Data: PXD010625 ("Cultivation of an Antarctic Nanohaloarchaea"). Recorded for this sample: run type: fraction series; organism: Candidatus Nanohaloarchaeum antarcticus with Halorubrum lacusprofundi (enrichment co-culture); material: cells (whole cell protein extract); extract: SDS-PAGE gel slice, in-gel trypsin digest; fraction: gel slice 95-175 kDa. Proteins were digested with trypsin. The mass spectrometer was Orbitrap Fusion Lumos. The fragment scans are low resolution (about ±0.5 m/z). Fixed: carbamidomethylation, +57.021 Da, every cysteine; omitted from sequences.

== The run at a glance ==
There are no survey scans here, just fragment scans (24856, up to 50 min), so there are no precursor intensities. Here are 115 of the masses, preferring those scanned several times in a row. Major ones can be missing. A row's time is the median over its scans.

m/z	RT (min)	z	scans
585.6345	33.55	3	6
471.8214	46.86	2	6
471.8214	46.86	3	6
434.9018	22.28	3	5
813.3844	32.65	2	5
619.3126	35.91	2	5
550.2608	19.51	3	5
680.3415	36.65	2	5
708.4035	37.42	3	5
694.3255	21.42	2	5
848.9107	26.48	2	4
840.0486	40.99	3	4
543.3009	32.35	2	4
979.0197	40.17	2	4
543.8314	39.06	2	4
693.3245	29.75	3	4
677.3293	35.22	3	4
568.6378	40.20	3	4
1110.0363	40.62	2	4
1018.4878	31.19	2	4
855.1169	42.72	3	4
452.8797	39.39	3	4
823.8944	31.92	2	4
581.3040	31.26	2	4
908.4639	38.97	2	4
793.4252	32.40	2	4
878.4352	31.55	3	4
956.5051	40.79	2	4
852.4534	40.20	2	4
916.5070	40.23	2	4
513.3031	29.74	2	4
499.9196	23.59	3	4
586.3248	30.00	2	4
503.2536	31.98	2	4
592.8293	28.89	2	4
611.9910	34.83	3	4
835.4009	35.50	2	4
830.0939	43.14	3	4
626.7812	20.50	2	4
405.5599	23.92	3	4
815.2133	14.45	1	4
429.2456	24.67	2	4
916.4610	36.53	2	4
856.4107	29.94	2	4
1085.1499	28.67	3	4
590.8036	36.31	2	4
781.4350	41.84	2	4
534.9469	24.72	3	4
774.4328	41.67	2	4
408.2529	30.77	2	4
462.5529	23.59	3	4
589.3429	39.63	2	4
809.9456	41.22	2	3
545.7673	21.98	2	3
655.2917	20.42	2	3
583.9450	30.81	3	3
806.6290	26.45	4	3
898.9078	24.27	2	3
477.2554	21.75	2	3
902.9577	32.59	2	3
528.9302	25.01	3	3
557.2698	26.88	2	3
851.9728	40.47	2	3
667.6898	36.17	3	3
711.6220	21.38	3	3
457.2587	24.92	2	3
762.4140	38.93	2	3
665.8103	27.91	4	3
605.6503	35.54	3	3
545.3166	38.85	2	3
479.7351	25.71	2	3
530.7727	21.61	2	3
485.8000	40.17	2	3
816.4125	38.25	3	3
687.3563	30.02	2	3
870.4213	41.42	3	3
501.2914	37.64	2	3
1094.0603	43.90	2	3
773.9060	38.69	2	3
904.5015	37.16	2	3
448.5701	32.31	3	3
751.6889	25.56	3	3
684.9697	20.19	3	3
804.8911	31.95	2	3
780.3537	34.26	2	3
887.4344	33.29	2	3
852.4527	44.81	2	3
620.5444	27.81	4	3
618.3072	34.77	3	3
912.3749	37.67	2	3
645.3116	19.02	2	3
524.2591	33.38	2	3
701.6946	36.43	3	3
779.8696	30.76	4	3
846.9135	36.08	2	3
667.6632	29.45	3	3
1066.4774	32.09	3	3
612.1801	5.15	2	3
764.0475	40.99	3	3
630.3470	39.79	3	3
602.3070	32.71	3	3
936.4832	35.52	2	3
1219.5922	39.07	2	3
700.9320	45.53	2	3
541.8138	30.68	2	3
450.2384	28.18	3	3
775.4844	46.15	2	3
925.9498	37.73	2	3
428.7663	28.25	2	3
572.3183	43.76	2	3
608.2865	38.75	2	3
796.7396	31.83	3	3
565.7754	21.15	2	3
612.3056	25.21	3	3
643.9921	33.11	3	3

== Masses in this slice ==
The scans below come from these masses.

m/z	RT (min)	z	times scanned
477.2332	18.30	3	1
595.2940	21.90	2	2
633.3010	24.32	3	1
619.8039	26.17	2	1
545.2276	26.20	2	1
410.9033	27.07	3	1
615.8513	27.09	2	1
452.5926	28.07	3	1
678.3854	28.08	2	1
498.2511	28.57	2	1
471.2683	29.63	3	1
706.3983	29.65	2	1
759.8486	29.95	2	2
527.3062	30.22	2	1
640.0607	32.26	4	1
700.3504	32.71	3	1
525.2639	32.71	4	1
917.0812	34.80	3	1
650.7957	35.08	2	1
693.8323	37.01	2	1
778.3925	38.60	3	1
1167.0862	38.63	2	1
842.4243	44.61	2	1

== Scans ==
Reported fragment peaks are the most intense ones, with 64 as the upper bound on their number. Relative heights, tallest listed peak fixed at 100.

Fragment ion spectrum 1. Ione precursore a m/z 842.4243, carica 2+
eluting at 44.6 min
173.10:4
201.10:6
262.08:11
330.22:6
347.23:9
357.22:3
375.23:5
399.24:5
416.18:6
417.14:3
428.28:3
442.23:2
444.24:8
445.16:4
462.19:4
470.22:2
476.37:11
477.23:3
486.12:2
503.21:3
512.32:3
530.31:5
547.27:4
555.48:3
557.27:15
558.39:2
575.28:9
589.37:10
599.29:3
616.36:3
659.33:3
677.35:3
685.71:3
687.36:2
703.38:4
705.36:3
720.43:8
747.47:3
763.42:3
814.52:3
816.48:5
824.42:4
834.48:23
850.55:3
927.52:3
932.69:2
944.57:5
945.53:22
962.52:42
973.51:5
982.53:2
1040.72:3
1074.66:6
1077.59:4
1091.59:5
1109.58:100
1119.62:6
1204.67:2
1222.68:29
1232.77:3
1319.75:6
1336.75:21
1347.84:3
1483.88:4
Possible identities:
  EAFNLFQNMLESIK (very high)
Peaks accounted for: 347.23 y3+; 476.37 y4+; 589.37 y5+; 720.43 y6+; 834.48 y7+; 962.52 y8+; 1109.58 y9+; 555.48 y9++; 1222.68 y10+; 1336.75 y11+; 1483.88 y12+; 201.10 b2+; 462.19 b4+; 575.28 b5+; 850.55 b7+; 703.38 y6-NH3+; 816.48 y7-H2O+; 944.57 y8-H2O+; 945.53 y8-NH3+; 1091.59 y9-H2O+; 1204.67 y10-H2O+; 444.24 b4-H2O+; 557.27 b5-H2O+; 705.36 b6-NH3+; 1077.59 b9-H2O+; 173.10 a2+; 547.27 a5+; 477.23 y4+ 13C

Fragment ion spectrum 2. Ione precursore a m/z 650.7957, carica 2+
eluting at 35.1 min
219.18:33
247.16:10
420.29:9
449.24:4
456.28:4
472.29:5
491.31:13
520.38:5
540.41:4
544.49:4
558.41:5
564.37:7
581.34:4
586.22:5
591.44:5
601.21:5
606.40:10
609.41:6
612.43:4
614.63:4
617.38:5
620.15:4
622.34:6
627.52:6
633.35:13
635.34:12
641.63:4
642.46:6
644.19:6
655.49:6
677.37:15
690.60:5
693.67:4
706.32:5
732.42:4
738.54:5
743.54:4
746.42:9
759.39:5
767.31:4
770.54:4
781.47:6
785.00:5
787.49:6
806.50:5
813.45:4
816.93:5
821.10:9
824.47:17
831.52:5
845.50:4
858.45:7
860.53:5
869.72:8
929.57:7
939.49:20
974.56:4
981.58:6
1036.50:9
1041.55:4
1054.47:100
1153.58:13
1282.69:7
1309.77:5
Possible identities:
  FVDDFADAWSK (very high)
Peaks accounted for: 420.29 y3+; 491.31 y4+; 606.40 y5+; 677.37 y6+; 824.47 y7+; 939.49 y8+; 1054.47 y9+; 1153.58 y10+; 247.16 b2+; 806.50 y7-H2O+; 1036.50 y9-H2O+; 219.18 a2+; 449.24 a4+

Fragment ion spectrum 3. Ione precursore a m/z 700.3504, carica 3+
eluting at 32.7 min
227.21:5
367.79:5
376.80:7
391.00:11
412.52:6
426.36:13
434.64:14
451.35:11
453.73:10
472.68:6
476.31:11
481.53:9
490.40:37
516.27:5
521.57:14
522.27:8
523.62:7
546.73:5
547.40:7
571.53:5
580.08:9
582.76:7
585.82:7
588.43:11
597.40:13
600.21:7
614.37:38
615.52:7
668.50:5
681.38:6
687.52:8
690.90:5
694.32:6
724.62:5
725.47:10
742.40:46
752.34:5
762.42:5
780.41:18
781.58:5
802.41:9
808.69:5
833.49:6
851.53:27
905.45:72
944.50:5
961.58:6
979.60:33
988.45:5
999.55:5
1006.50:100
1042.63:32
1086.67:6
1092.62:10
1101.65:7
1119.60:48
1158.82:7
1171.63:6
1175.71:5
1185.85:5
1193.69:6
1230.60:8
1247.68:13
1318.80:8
Possible identities:
  KEHSQGLAQLTYQYFER via the M+1 peak (very high)
Peaks accounted for: 451.35 y3+; 614.37 y4+; 742.40 y5+; 905.45 y6+; 1006.50 y7+; 1119.60 y8+; 1247.68 y9+; 1318.80 y10+; 780.41 b7+; 391.00 b7++; 851.53 b8+; 426.36 b8++; 979.60 b9+; 490.40 b9++; 1092.62 b10+; 1193.69 b11+; 597.40 b11++; 725.47 y5-NH3+; 988.45 y7-H2O+; 1230.60 y9-NH3+; 762.42 b7-H2O+; 833.49 b8-H2O+; 961.58 b9-H2O+; 481.53 b9-H2O++; 1175.71 b11-H2O+; 588.43 b11-H2O++; 615.52 y4+ 13C; 781.58 b7+ 13C

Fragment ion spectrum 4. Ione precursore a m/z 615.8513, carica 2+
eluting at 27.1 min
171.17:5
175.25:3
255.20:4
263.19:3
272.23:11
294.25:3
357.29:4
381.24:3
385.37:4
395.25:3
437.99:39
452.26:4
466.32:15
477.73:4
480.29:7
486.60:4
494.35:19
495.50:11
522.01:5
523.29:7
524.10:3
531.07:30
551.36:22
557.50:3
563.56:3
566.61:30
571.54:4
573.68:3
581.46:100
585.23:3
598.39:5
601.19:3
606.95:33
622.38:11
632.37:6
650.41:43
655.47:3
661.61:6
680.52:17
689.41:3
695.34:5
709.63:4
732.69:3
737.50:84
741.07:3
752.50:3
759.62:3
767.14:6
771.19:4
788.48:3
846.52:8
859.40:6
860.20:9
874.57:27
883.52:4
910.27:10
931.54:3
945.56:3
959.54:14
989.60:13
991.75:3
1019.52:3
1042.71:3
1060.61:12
Possible identities:
  VAADHGVPVIPR (very high)
Peaks accounted for: 175.25 y1+; 272.23 y2+; 385.37 y3+; 581.46 y5+; 680.52 y6+; 737.50 y7+; 874.57 y8+; 437.99 y8++; 989.60 y9+; 1060.61 y10+; 531.07 y10++; 566.61 y11++; 171.17 b2+; 357.29 b4+; 494.35 b5+; 551.36 b6+; 650.41 b7+; 846.52 b9+; 959.54 b10+; 255.20 y2-NH3+; 1042.71 y10-H2O+; 632.37 b7-H2O+; 466.32 a5+; 523.29 a6+; 622.38 a7+; 606.95 parent-H2O++

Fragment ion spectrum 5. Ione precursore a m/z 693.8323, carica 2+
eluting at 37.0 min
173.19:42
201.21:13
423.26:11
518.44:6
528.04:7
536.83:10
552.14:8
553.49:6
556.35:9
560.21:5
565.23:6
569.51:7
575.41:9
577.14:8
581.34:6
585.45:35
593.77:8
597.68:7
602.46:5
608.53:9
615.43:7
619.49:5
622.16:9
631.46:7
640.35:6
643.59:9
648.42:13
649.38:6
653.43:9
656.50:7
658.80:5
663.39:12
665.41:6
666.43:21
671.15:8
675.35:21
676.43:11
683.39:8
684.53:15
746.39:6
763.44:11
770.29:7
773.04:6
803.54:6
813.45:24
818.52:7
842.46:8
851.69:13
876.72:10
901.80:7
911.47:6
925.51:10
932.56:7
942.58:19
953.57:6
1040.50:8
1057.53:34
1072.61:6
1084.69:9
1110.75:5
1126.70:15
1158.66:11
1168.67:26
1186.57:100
Possible identities:
  TVEDEFGWYLK (very high)
Peaks accounted for: 423.26 y3+; 666.43 y5+; 813.45 y6+; 942.58 y7+; 1057.53 y8+; 1186.57 y9+; 593.77 y9++; 643.59 y10++; 201.21 b2+; 648.42 y5-H2O+; 925.51 y7-NH3+; 1040.50 y8-NH3+; 556.35 b5-H2O+; 173.19 a2+

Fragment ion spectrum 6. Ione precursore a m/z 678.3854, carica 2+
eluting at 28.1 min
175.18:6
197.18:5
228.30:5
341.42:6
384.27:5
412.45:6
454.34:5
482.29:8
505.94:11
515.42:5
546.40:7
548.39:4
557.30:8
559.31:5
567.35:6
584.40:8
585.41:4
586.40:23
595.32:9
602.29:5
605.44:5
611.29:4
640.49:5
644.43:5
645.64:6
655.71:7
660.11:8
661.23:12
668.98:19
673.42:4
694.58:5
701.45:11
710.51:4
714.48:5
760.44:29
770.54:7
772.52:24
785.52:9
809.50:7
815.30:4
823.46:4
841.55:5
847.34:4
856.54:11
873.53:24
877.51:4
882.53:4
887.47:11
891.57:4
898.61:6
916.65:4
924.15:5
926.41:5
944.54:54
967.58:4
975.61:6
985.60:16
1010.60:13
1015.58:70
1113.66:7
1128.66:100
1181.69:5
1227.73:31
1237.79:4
Possible identities:
  KVLAGDADAGLGLR (high)
  KVIAGDADAGLGLR (very low)
Peaks accounted for under the best match: 175.18 y1+; 515.42 y5+; 586.40 y6+; 701.45 y7+; 772.52 y8+; 887.47 y9+; 944.54 y10+; 1015.58 y11+; 1128.66 y12+; 1227.73 y13+; 228.30 b2+; 341.42 b3+; 584.40 b6+; 770.54 b8+; 841.55 b9+; 898.61 b10+; 1181.69 b13+; 567.35 b6-NH3+; 823.46 b9-H2O+; 384.27 a4+

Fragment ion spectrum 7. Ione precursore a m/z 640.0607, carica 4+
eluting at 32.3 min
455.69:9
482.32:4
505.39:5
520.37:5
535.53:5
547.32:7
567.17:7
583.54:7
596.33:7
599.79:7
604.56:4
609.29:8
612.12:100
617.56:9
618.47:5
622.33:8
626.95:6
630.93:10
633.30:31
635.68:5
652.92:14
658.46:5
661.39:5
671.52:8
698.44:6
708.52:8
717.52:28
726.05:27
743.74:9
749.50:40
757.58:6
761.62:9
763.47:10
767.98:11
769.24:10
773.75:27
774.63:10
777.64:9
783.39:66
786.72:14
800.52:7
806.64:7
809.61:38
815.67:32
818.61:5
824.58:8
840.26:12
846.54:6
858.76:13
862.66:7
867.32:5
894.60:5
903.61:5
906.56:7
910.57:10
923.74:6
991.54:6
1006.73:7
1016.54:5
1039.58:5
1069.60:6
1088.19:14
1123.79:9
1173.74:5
Possible identities:
  LPTAYDNRPLTFEEFEEKSDR (high)
Peaks accounted for: 505.39 y4+; 763.47 y6+; 910.57 y7+; 455.69 y7++; 1039.58 y8+; 658.46 y10++; 633.30 y15+++; 1006.73 y16++; 1088.19 y17++; 726.05 y17+++; 1123.79 y18++; 749.50 y18+++; 783.39 y19+++; 661.39 b6+; 824.58 b14++; 815.67 y20+++ or b14-H2O++

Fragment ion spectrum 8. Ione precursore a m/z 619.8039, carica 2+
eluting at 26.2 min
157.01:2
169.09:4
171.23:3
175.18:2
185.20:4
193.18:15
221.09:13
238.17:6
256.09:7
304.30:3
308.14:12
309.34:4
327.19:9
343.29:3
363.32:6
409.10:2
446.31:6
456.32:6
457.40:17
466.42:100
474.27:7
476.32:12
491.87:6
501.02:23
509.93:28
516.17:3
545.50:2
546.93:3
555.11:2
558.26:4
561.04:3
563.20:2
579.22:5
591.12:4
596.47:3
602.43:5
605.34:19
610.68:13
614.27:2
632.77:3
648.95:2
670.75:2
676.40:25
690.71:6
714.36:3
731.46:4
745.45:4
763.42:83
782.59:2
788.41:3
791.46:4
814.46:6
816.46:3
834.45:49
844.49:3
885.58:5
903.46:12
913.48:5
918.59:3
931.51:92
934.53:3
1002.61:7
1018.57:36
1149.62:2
Possible identities:
  GYSPASAELTSR (very high)
Peaks accounted for: 175.18 y1+; 363.32 y3+; 605.34 y5+; 676.40 y6+; 763.42 y7+; 834.45 y8+; 931.51 y9+; 466.42 y9++; 1018.57 y10+; 509.93 y10++; 221.09 b2+; 308.14 b3+; 563.20 b6+; 816.46 y8-H2O+; 913.48 y9-H2O+; 457.40 y9-H2O++; 501.02 y10-H2O++; 193.18 a2+; 476.32 y4+ or b5+; 610.68 parent-H2O++

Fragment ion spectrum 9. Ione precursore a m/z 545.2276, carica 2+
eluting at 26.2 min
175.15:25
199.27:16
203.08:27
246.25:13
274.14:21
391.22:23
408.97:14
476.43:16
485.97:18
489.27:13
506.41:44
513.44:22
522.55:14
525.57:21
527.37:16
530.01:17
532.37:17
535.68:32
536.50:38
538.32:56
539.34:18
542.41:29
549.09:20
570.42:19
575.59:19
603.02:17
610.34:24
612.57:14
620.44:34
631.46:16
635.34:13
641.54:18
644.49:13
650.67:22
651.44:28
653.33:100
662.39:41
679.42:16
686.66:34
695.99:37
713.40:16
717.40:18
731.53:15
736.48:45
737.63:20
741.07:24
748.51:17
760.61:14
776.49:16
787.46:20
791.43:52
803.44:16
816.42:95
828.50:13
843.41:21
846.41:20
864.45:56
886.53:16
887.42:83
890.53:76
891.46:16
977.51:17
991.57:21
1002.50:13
Possible identities:
  SDAYDFSER (very high)
Peaks accounted for: 175.15 y1+; 391.22 y3+; 538.32 y4+; 653.33 y5+; 816.42 y6+; 887.42 y7+; 1002.50 y8+; 203.08 b2+; 274.14 b3+; 635.34 y5-H2O+; 536.50 parent-H2O++; 539.34 y4+ 13C

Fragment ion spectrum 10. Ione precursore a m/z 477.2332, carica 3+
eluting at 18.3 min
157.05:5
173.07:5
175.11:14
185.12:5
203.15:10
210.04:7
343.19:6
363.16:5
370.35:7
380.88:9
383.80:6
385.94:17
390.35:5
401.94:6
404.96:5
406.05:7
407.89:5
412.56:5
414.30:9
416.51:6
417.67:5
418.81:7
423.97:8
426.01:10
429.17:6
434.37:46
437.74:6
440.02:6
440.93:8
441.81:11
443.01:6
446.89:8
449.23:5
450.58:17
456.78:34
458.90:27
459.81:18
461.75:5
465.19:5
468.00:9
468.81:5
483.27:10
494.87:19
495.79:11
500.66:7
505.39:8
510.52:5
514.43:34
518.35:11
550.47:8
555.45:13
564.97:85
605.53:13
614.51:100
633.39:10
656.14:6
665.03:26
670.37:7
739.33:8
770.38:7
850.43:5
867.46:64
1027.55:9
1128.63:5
Possible identities:
  TTVTCPHDQSRK (very high)
Peaks accounted for: 518.35 y4+; 633.39 y5+; 770.38 y6+; 385.94 y6++; 867.46 y7+; 434.37 y7++; 1027.55 y8+; 514.43 y8++; 1128.63 y9+; 564.97 y9++; 614.51 y10++; 665.03 y11++; 203.15 b2+; 456.78 b8++; 605.53 y10-H2O++; 185.12 b2-H2O+; 555.45 b10-H2O++; 175.11 a2+

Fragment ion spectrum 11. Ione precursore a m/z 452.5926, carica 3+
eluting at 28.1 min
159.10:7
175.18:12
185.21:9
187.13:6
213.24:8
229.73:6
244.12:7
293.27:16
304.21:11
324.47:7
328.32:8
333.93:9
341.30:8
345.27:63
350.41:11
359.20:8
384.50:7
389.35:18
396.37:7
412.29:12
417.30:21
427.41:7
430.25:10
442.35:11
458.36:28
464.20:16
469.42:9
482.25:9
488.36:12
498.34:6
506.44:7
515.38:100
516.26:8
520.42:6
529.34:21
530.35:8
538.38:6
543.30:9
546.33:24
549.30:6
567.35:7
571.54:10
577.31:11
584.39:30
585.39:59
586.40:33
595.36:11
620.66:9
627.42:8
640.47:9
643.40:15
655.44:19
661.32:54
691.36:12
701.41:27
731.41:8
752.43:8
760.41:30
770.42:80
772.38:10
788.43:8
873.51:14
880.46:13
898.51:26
The same neutral mass as scan 6, at another charge and at about the same time. Shared peaks include scan 6's b6+, b8+, b10+, y1+, y5+, y6+, y7+ and y8+.
Possible identities:
  KVLAGDADAGLGLR (high)
  KVIAGDADAGLGLR (very low)
Peaks accounted for under the best match: 175.18 y1+; 345.27 y3+; 458.36 y4+; 229.73 y4++; 515.38 y5+; 586.40 y6+; 701.41 y7+; 772.38 y8+; 341.30 b3+; 412.29 b4+; 469.42 b5+; 584.39 b6+; 655.44 b7+; 770.42 b8+; 898.51 b10+; 506.44 b11++; 498.34 y5-NH3+; 567.35 b6-NH3+; 752.43 b8-H2O+; 880.46 b10-H2O+; 328.32 b7++ or y3-NH3+; 516.26 y5+ 13C

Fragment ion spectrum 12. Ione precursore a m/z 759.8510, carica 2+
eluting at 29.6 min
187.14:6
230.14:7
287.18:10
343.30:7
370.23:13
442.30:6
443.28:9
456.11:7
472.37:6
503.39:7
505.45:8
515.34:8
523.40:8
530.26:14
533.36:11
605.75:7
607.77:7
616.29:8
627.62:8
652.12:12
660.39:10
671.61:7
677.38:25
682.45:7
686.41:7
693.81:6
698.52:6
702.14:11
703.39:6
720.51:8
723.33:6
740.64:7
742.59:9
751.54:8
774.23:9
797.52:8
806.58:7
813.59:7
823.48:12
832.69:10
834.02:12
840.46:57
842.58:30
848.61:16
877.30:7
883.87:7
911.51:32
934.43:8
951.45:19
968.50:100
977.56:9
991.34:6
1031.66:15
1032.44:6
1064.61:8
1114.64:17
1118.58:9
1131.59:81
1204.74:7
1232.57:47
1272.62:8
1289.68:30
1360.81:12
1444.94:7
Possible identities:
  SAAGTYGAYFSRPGN (very high)
Peaks accounted for: 443.28 y4+; 530.26 y5+; 677.38 y6+; 840.46 y7+; 911.51 y8+; 968.50 y9+; 1131.59 y10+; 1232.57 y11+; 1289.68 y12+; 1360.81 y13+; 230.14 b3+; 660.39 y6-NH3+; 823.48 y7-NH3+; 951.45 y9-NH3+; 1114.64 y10-NH3+; 1272.62 y12-NH3+; 370.23 b5-H2O+; 533.36 b6-H2O+; 523.40 a6+; 287.18 y3+ or b4+

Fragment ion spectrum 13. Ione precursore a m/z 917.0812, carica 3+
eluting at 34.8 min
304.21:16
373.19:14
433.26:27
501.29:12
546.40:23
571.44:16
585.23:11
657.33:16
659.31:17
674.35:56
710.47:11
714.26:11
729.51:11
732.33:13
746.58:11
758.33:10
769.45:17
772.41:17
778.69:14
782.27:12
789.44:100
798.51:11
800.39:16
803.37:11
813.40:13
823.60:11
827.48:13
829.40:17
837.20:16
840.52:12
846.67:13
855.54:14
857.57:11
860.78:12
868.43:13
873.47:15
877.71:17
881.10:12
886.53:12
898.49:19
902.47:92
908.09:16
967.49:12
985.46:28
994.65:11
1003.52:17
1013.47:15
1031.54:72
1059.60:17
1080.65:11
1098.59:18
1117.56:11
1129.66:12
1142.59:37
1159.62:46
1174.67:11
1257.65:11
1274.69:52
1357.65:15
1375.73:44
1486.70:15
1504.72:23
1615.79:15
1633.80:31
Possible identities:
  SAVDQGTQESIEETDQEIDQLEER (very high)
Peaks accounted for: 304.21 y2+; 433.26 y3+; 546.40 y4+; 674.35 y5+; 789.44 y6+; 902.47 y7+; 1031.54 y8+; 1159.62 y9+; 1274.69 y10+; 1375.73 y11+; 1504.72 y12+; 1633.80 y13+; 373.19 b4+; 501.29 b5+; 659.31 b7+; 1003.52 b10+; 657.33 y5-NH3+; 772.41 y6-NH3+; 1142.59 y9-NH3+; 1257.65 y10-NH3+; 1486.70 y12-H2O+; 1615.79 y13-H2O+; 769.45 b8-H2O+; 898.49 b9-H2O+; 985.46 b10-H2O+; 1098.59 b11-H2O+; 729.51 b14-H2O++; 1357.65 y11-H2O+ or b13-NH3+

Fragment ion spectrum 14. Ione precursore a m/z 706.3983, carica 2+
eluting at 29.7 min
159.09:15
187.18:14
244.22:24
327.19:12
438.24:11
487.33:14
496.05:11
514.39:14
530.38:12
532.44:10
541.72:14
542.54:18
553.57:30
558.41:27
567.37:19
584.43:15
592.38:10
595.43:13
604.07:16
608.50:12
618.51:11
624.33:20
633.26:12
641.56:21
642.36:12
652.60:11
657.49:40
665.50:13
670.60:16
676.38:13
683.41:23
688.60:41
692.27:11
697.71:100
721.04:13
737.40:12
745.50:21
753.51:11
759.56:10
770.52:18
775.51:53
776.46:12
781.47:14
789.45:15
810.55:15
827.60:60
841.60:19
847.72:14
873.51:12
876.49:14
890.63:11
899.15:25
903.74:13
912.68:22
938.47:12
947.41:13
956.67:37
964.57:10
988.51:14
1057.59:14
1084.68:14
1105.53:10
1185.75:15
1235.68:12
Possible identities:
  EPTQEGIVAALRK (very high)
Peaks accounted for: 487.33 y4+; 558.41 y5+; 657.49 y6+; 770.52 y7+; 827.60 y8+; 956.67 y9+; 1084.68 y10+; 1185.75 y11+; 753.51 y7-NH3+; 810.55 y8-NH3+; 438.24 b4-H2O+; 567.37 b5-H2O+; 624.33 b6-H2O+; 737.40 b7-H2O+; 697.71 parent-H2O++

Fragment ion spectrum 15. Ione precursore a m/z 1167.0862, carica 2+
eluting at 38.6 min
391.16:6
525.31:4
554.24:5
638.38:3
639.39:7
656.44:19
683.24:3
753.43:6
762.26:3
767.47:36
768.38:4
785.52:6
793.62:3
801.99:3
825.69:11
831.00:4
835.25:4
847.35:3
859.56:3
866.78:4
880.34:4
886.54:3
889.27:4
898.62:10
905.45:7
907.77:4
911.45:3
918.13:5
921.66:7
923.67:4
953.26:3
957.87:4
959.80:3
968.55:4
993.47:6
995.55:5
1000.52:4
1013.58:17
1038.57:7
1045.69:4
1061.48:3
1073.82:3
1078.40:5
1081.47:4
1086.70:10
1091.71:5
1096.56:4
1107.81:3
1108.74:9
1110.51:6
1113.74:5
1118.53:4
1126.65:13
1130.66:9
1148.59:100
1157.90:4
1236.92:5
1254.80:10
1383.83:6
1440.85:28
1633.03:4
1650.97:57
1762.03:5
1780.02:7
Possible identities:
  FDQYEPIGEQIDLEPALISR (very high)
Peaks accounted for: 656.44 y6+; 785.52 y7+; 898.62 y8+; 1013.58 y9+; 1126.65 y10+; 1254.80 y11+; 1383.83 y12+; 1440.85 y13+; 1650.97 y15+; 1780.02 y16+; 391.16 b3+; 554.24 b4+; 683.24 b5+; 638.38 y6-H2O+; 639.39 y6-NH3+; 767.47 y7-H2O+; 995.55 y9-H2O+; 1108.74 y10-H2O+; 1633.03 y15-H2O+; 1762.03 y16-H2O+; 1061.48 b9-H2O+; 768.38 y7-H2O+ 13C

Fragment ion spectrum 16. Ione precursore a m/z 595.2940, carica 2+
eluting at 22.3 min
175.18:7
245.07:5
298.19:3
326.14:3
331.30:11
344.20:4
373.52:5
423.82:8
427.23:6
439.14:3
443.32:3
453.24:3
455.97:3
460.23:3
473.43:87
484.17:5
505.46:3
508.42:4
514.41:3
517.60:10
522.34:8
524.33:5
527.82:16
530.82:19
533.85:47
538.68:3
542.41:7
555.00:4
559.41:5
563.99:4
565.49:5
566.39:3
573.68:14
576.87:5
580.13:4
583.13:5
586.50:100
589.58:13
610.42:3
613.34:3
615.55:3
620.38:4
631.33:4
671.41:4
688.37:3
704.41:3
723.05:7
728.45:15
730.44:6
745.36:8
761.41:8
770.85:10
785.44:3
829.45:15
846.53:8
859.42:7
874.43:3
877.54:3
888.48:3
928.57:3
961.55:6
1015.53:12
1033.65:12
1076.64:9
Possible identities:
  EDVTGEVERR (very high)
Peaks accounted for: 175.18 y1+; 331.30 y2+; 460.23 y3+; 559.41 y4+; 688.37 y5+; 745.36 y6+; 846.53 y7+; 423.82 y7++; 473.43 y8++; 530.82 y9++; 245.07 b2+; 344.20 b3+; 631.33 b6+; 730.44 b7+; 859.42 b8+; 1015.53 b9+; 443.32 y3-NH3+; 542.41 y4-NH3+; 671.41 y5-NH3+; 728.45 y6-NH3+; 829.45 y7-NH3+; 928.57 y8-NH3+; 326.14 b3-H2O+; 427.23 b4-H2O+; 484.17 b5-H2O+; 613.34 b6-H2O+; 586.50 parent-H2O++

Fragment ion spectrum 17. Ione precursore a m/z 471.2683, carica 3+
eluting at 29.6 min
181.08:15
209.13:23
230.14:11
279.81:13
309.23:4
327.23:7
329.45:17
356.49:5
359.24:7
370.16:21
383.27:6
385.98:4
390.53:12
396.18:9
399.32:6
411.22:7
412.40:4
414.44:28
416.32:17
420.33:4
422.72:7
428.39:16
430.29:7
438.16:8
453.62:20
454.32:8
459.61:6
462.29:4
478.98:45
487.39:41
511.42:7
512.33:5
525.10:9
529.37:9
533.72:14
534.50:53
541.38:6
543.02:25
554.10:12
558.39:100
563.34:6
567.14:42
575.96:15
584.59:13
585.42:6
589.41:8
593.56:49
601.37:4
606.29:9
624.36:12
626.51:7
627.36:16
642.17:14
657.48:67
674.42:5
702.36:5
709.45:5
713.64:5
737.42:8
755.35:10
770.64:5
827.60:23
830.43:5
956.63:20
The same neutral mass as scan 14, at another charge and at about the same time. The peaks in common include that scan's y4+, y5+, y6+, y7+, y8+ and y9+.
Possible identities:
  EPTQEGIVAALRK (very high)
Peaks accounted for: 416.32 y3+; 487.39 y4+; 558.39 y5+; 279.81 y5++; 657.48 y6+; 329.45 y6++; 770.64 y7+; 385.98 y7++; 827.60 y8+; 414.44 y8++; 956.63 y9+; 478.98 y9++; 543.02 y10++; 593.56 y11++; 396.18 y11+++; 755.35 b7+; 399.32 y3-NH3+; 541.38 y5-NH3+; 584.59 y11-H2O++; 209.13 b2-H2O+; 438.16 b4-H2O+; 737.42 b7-H2O+; 454.32 b9-H2O++; 624.36 b12-H2O++ or b6-H2O+; 642.17 y12++ or b6+

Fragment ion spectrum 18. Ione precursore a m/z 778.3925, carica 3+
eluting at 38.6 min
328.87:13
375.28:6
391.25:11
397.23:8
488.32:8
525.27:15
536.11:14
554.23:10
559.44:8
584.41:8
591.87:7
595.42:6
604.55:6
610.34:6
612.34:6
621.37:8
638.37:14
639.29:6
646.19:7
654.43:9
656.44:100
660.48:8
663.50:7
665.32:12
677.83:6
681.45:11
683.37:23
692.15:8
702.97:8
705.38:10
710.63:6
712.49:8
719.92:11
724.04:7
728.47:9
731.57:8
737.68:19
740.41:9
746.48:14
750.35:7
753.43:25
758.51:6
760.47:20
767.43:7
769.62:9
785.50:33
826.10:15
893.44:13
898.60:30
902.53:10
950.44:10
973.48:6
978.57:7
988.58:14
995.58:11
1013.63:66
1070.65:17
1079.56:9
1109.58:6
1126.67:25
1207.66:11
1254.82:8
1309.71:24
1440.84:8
The same neutral mass as scan 15, at another charge and at about the same time. The peaks in common include scan 15's b5+, y6+, y7+, y8+, y9+, y10+, y11+ and y13+.
Possible identities:
  FDQYEPIGEQIDLEPALISR (very high)
Peaks accounted for: 375.28 y3+; 488.32 y4+; 559.44 y5+; 656.44 y6+; 328.87 y6++; 785.50 y7+; 898.60 y8+; 1013.63 y9+; 1126.67 y10+; 1254.82 y11+; 1440.84 y13+; 826.10 y15++; 391.25 b3+; 554.23 b4+; 683.37 b5+; 893.44 b7+; 950.44 b8+; 1079.56 b9+; 1207.66 b10+; 604.55 b10++; 638.37 y6-H2O+; 767.43 y7-H2O+; 995.58 y9-H2O+; 665.32 b5-H2O+; 595.42 b10-H2O++; 639.29 y6-H2O+ 13C

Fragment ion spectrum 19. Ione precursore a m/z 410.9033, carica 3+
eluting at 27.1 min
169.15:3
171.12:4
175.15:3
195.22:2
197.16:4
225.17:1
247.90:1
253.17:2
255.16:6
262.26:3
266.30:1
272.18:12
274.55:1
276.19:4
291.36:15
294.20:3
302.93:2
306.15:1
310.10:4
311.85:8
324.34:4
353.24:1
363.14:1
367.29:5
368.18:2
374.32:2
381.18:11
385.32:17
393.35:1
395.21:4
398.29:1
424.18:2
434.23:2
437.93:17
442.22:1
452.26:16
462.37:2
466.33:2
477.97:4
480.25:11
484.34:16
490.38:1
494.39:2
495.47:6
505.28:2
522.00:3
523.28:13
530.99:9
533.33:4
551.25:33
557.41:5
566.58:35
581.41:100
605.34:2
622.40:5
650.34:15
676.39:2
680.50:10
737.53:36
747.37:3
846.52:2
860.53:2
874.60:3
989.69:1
The same neutral mass as scan 4, in a different charge state and at about the same time. Recurring here: that scan's y3+, y5+, y6+, y7+, y8+, y8++, y10++ and y11++.
Possible identities:
  VAADHGVPVIPR (very high)
Peaks accounted for: 175.15 y1+; 272.18 y2+; 385.32 y3+; 484.34 y4+; 581.41 y5+; 291.36 y5++; 680.50 y6+; 737.53 y7+; 874.60 y8+; 437.93 y8++; 495.47 y9++; 530.99 y10++; 566.58 y11++; 171.12 b2+; 551.25 b6+; 276.19 b6++; 650.34 b7+; 747.37 b8+; 374.32 b8++; 846.52 b9+; 480.25 b10++; 255.16 y2-NH3+; 367.29 y3-H2O+; 522.00 y10-H2O++; 557.41 y11-H2O++; 533.33 b6-H2O+; 523.28 a6+; 368.18 y3-H2O+ 13C

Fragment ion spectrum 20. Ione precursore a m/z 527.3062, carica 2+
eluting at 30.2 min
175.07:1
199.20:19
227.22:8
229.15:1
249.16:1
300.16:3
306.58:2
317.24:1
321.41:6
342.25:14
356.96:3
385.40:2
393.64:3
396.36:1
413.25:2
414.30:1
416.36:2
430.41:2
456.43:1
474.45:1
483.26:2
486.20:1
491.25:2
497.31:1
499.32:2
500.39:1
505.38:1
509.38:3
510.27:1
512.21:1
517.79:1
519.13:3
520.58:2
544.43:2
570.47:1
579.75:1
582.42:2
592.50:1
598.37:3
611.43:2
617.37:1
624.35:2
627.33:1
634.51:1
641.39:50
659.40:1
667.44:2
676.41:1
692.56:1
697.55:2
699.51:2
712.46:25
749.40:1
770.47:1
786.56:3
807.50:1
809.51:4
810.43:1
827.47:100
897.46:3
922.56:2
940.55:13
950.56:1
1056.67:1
Possible identities:
  LLDAPNLAAR (very high)
Peaks accounted for: 544.43 y5+; 641.39 y6+; 321.41 y6++; 712.46 y7+; 356.96 y7++; 827.47 y8+; 940.55 y9+; 227.22 b2+; 342.25 b3+; 300.16 y3-NH3+; 809.51 y8-H2O+; 199.20 a2+; 385.40 a4+

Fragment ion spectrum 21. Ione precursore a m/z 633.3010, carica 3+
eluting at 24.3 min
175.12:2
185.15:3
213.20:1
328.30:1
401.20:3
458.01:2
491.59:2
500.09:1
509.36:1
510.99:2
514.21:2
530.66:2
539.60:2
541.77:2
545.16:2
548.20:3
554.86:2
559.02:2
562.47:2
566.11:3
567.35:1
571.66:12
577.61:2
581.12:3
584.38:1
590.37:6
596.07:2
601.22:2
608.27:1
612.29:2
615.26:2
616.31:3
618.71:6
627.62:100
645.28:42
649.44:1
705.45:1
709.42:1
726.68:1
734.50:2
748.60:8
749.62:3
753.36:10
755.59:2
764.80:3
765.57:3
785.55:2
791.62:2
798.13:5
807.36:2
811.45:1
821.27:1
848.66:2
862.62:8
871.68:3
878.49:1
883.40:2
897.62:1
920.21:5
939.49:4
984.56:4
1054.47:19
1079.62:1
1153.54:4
Possible identities:
  REDEDLRTESTYVER (very high)
Peaks accounted for: 175.12 y1+; 984.56 y8+; 871.68 y14++; 401.20 b3+; 645.28 b5+; 616.31 b10++; 748.60 b12++; 548.20 y4-H2O+; 862.62 b14++ or y14-H2O++

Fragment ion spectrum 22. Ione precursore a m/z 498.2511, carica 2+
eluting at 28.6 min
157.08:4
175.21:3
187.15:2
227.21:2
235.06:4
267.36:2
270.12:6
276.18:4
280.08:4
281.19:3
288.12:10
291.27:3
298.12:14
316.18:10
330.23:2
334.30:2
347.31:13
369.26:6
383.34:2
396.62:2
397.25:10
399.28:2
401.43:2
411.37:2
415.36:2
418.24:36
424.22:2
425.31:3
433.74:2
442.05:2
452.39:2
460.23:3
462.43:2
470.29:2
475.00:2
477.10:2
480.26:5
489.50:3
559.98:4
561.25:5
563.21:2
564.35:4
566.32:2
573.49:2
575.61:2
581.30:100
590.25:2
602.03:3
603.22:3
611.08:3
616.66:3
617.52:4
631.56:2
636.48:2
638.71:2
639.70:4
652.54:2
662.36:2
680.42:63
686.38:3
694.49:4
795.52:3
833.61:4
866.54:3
Possible identities:
  EWVYAATR (very high)
Peaks accounted for: 175.21 y1+; 276.18 y2+; 347.31 y3+; 418.24 y4+; 581.30 y5+; 680.42 y6+; 866.54 y7+; 433.74 y7++; 316.18 b2+; 415.36 b3+; 157.08 y1-H2O+; 330.23 y3-NH3+; 564.35 y5-NH3+; 662.36 y6-H2O+; 298.12 b2-H2O+; 397.25 b3-H2O+; 288.12 a2+

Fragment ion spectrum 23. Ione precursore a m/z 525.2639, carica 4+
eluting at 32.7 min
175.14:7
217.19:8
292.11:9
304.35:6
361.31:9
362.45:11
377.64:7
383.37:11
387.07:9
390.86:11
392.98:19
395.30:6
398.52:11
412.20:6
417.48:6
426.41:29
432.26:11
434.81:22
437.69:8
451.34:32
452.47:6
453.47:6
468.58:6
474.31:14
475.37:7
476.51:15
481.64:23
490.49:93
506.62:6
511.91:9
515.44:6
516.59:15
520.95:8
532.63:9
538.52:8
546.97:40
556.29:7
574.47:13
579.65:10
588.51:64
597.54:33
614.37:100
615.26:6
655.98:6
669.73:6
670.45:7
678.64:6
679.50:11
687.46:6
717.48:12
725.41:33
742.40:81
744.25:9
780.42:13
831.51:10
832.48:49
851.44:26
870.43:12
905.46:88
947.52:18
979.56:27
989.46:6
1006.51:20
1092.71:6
Possible identities:
  KEHSQGLAQLTYQYFER (very high)
Peaks accounted for: 175.14 y1+; 304.35 y2+; 451.34 y3+; 614.37 y4+; 742.40 y5+; 905.46 y6+; 1006.51 y7+; 395.30 b3+; 780.42 b7+; 390.86 b7++; 851.44 b8+; 426.41 b8++; 979.56 b9+; 490.49 b9++; 1092.71 b10+; 546.97 b10++; 597.54 b11++; 725.41 y5-NH3+; 989.46 y7-NH3+; 588.51 b11-H2O++; 520.95 parent-H2O++++; 452.47 y3+ 13C; 615.26 y4+ 13C

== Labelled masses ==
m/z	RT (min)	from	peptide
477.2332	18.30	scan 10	TTVTCPHDQSRK
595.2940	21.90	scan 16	EDVTGEVERR
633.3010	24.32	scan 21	REDEDLRTESTYVER
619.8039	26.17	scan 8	GYSPASAELTSR
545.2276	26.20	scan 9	SDAYDFSER
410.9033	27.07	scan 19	VAADHGVPVIPR
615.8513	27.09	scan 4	VAADHGVPVIPR
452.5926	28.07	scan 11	KVLAGDADAGLGLR
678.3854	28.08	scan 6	KVLAGDADAGLGLR
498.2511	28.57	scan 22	EWVYAATR
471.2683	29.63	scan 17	EPTQEGIVAALRK
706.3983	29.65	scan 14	EPTQEGIVAALRK
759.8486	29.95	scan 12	SAAGTYGAYFSRPGN
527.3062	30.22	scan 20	LLDAPNLAAR
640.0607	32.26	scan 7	LPTAYDNRPLTFEEFEEKSDR
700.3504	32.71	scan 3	KEHSQGLAQLTYQYFER via the M+1 peak
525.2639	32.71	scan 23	KEHSQGLAQLTYQYFER
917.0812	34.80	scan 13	SAVDQGTQESIEETDQEIDQLEER
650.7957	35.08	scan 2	FVDDFADAWSK
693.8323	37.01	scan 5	TVEDEFGWYLK
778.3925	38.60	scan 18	FDQYEPIGEQIDLEPALISR
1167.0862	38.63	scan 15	FDQYEPIGEQIDLEPALISR
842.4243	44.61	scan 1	EAFNLFQNMLESIK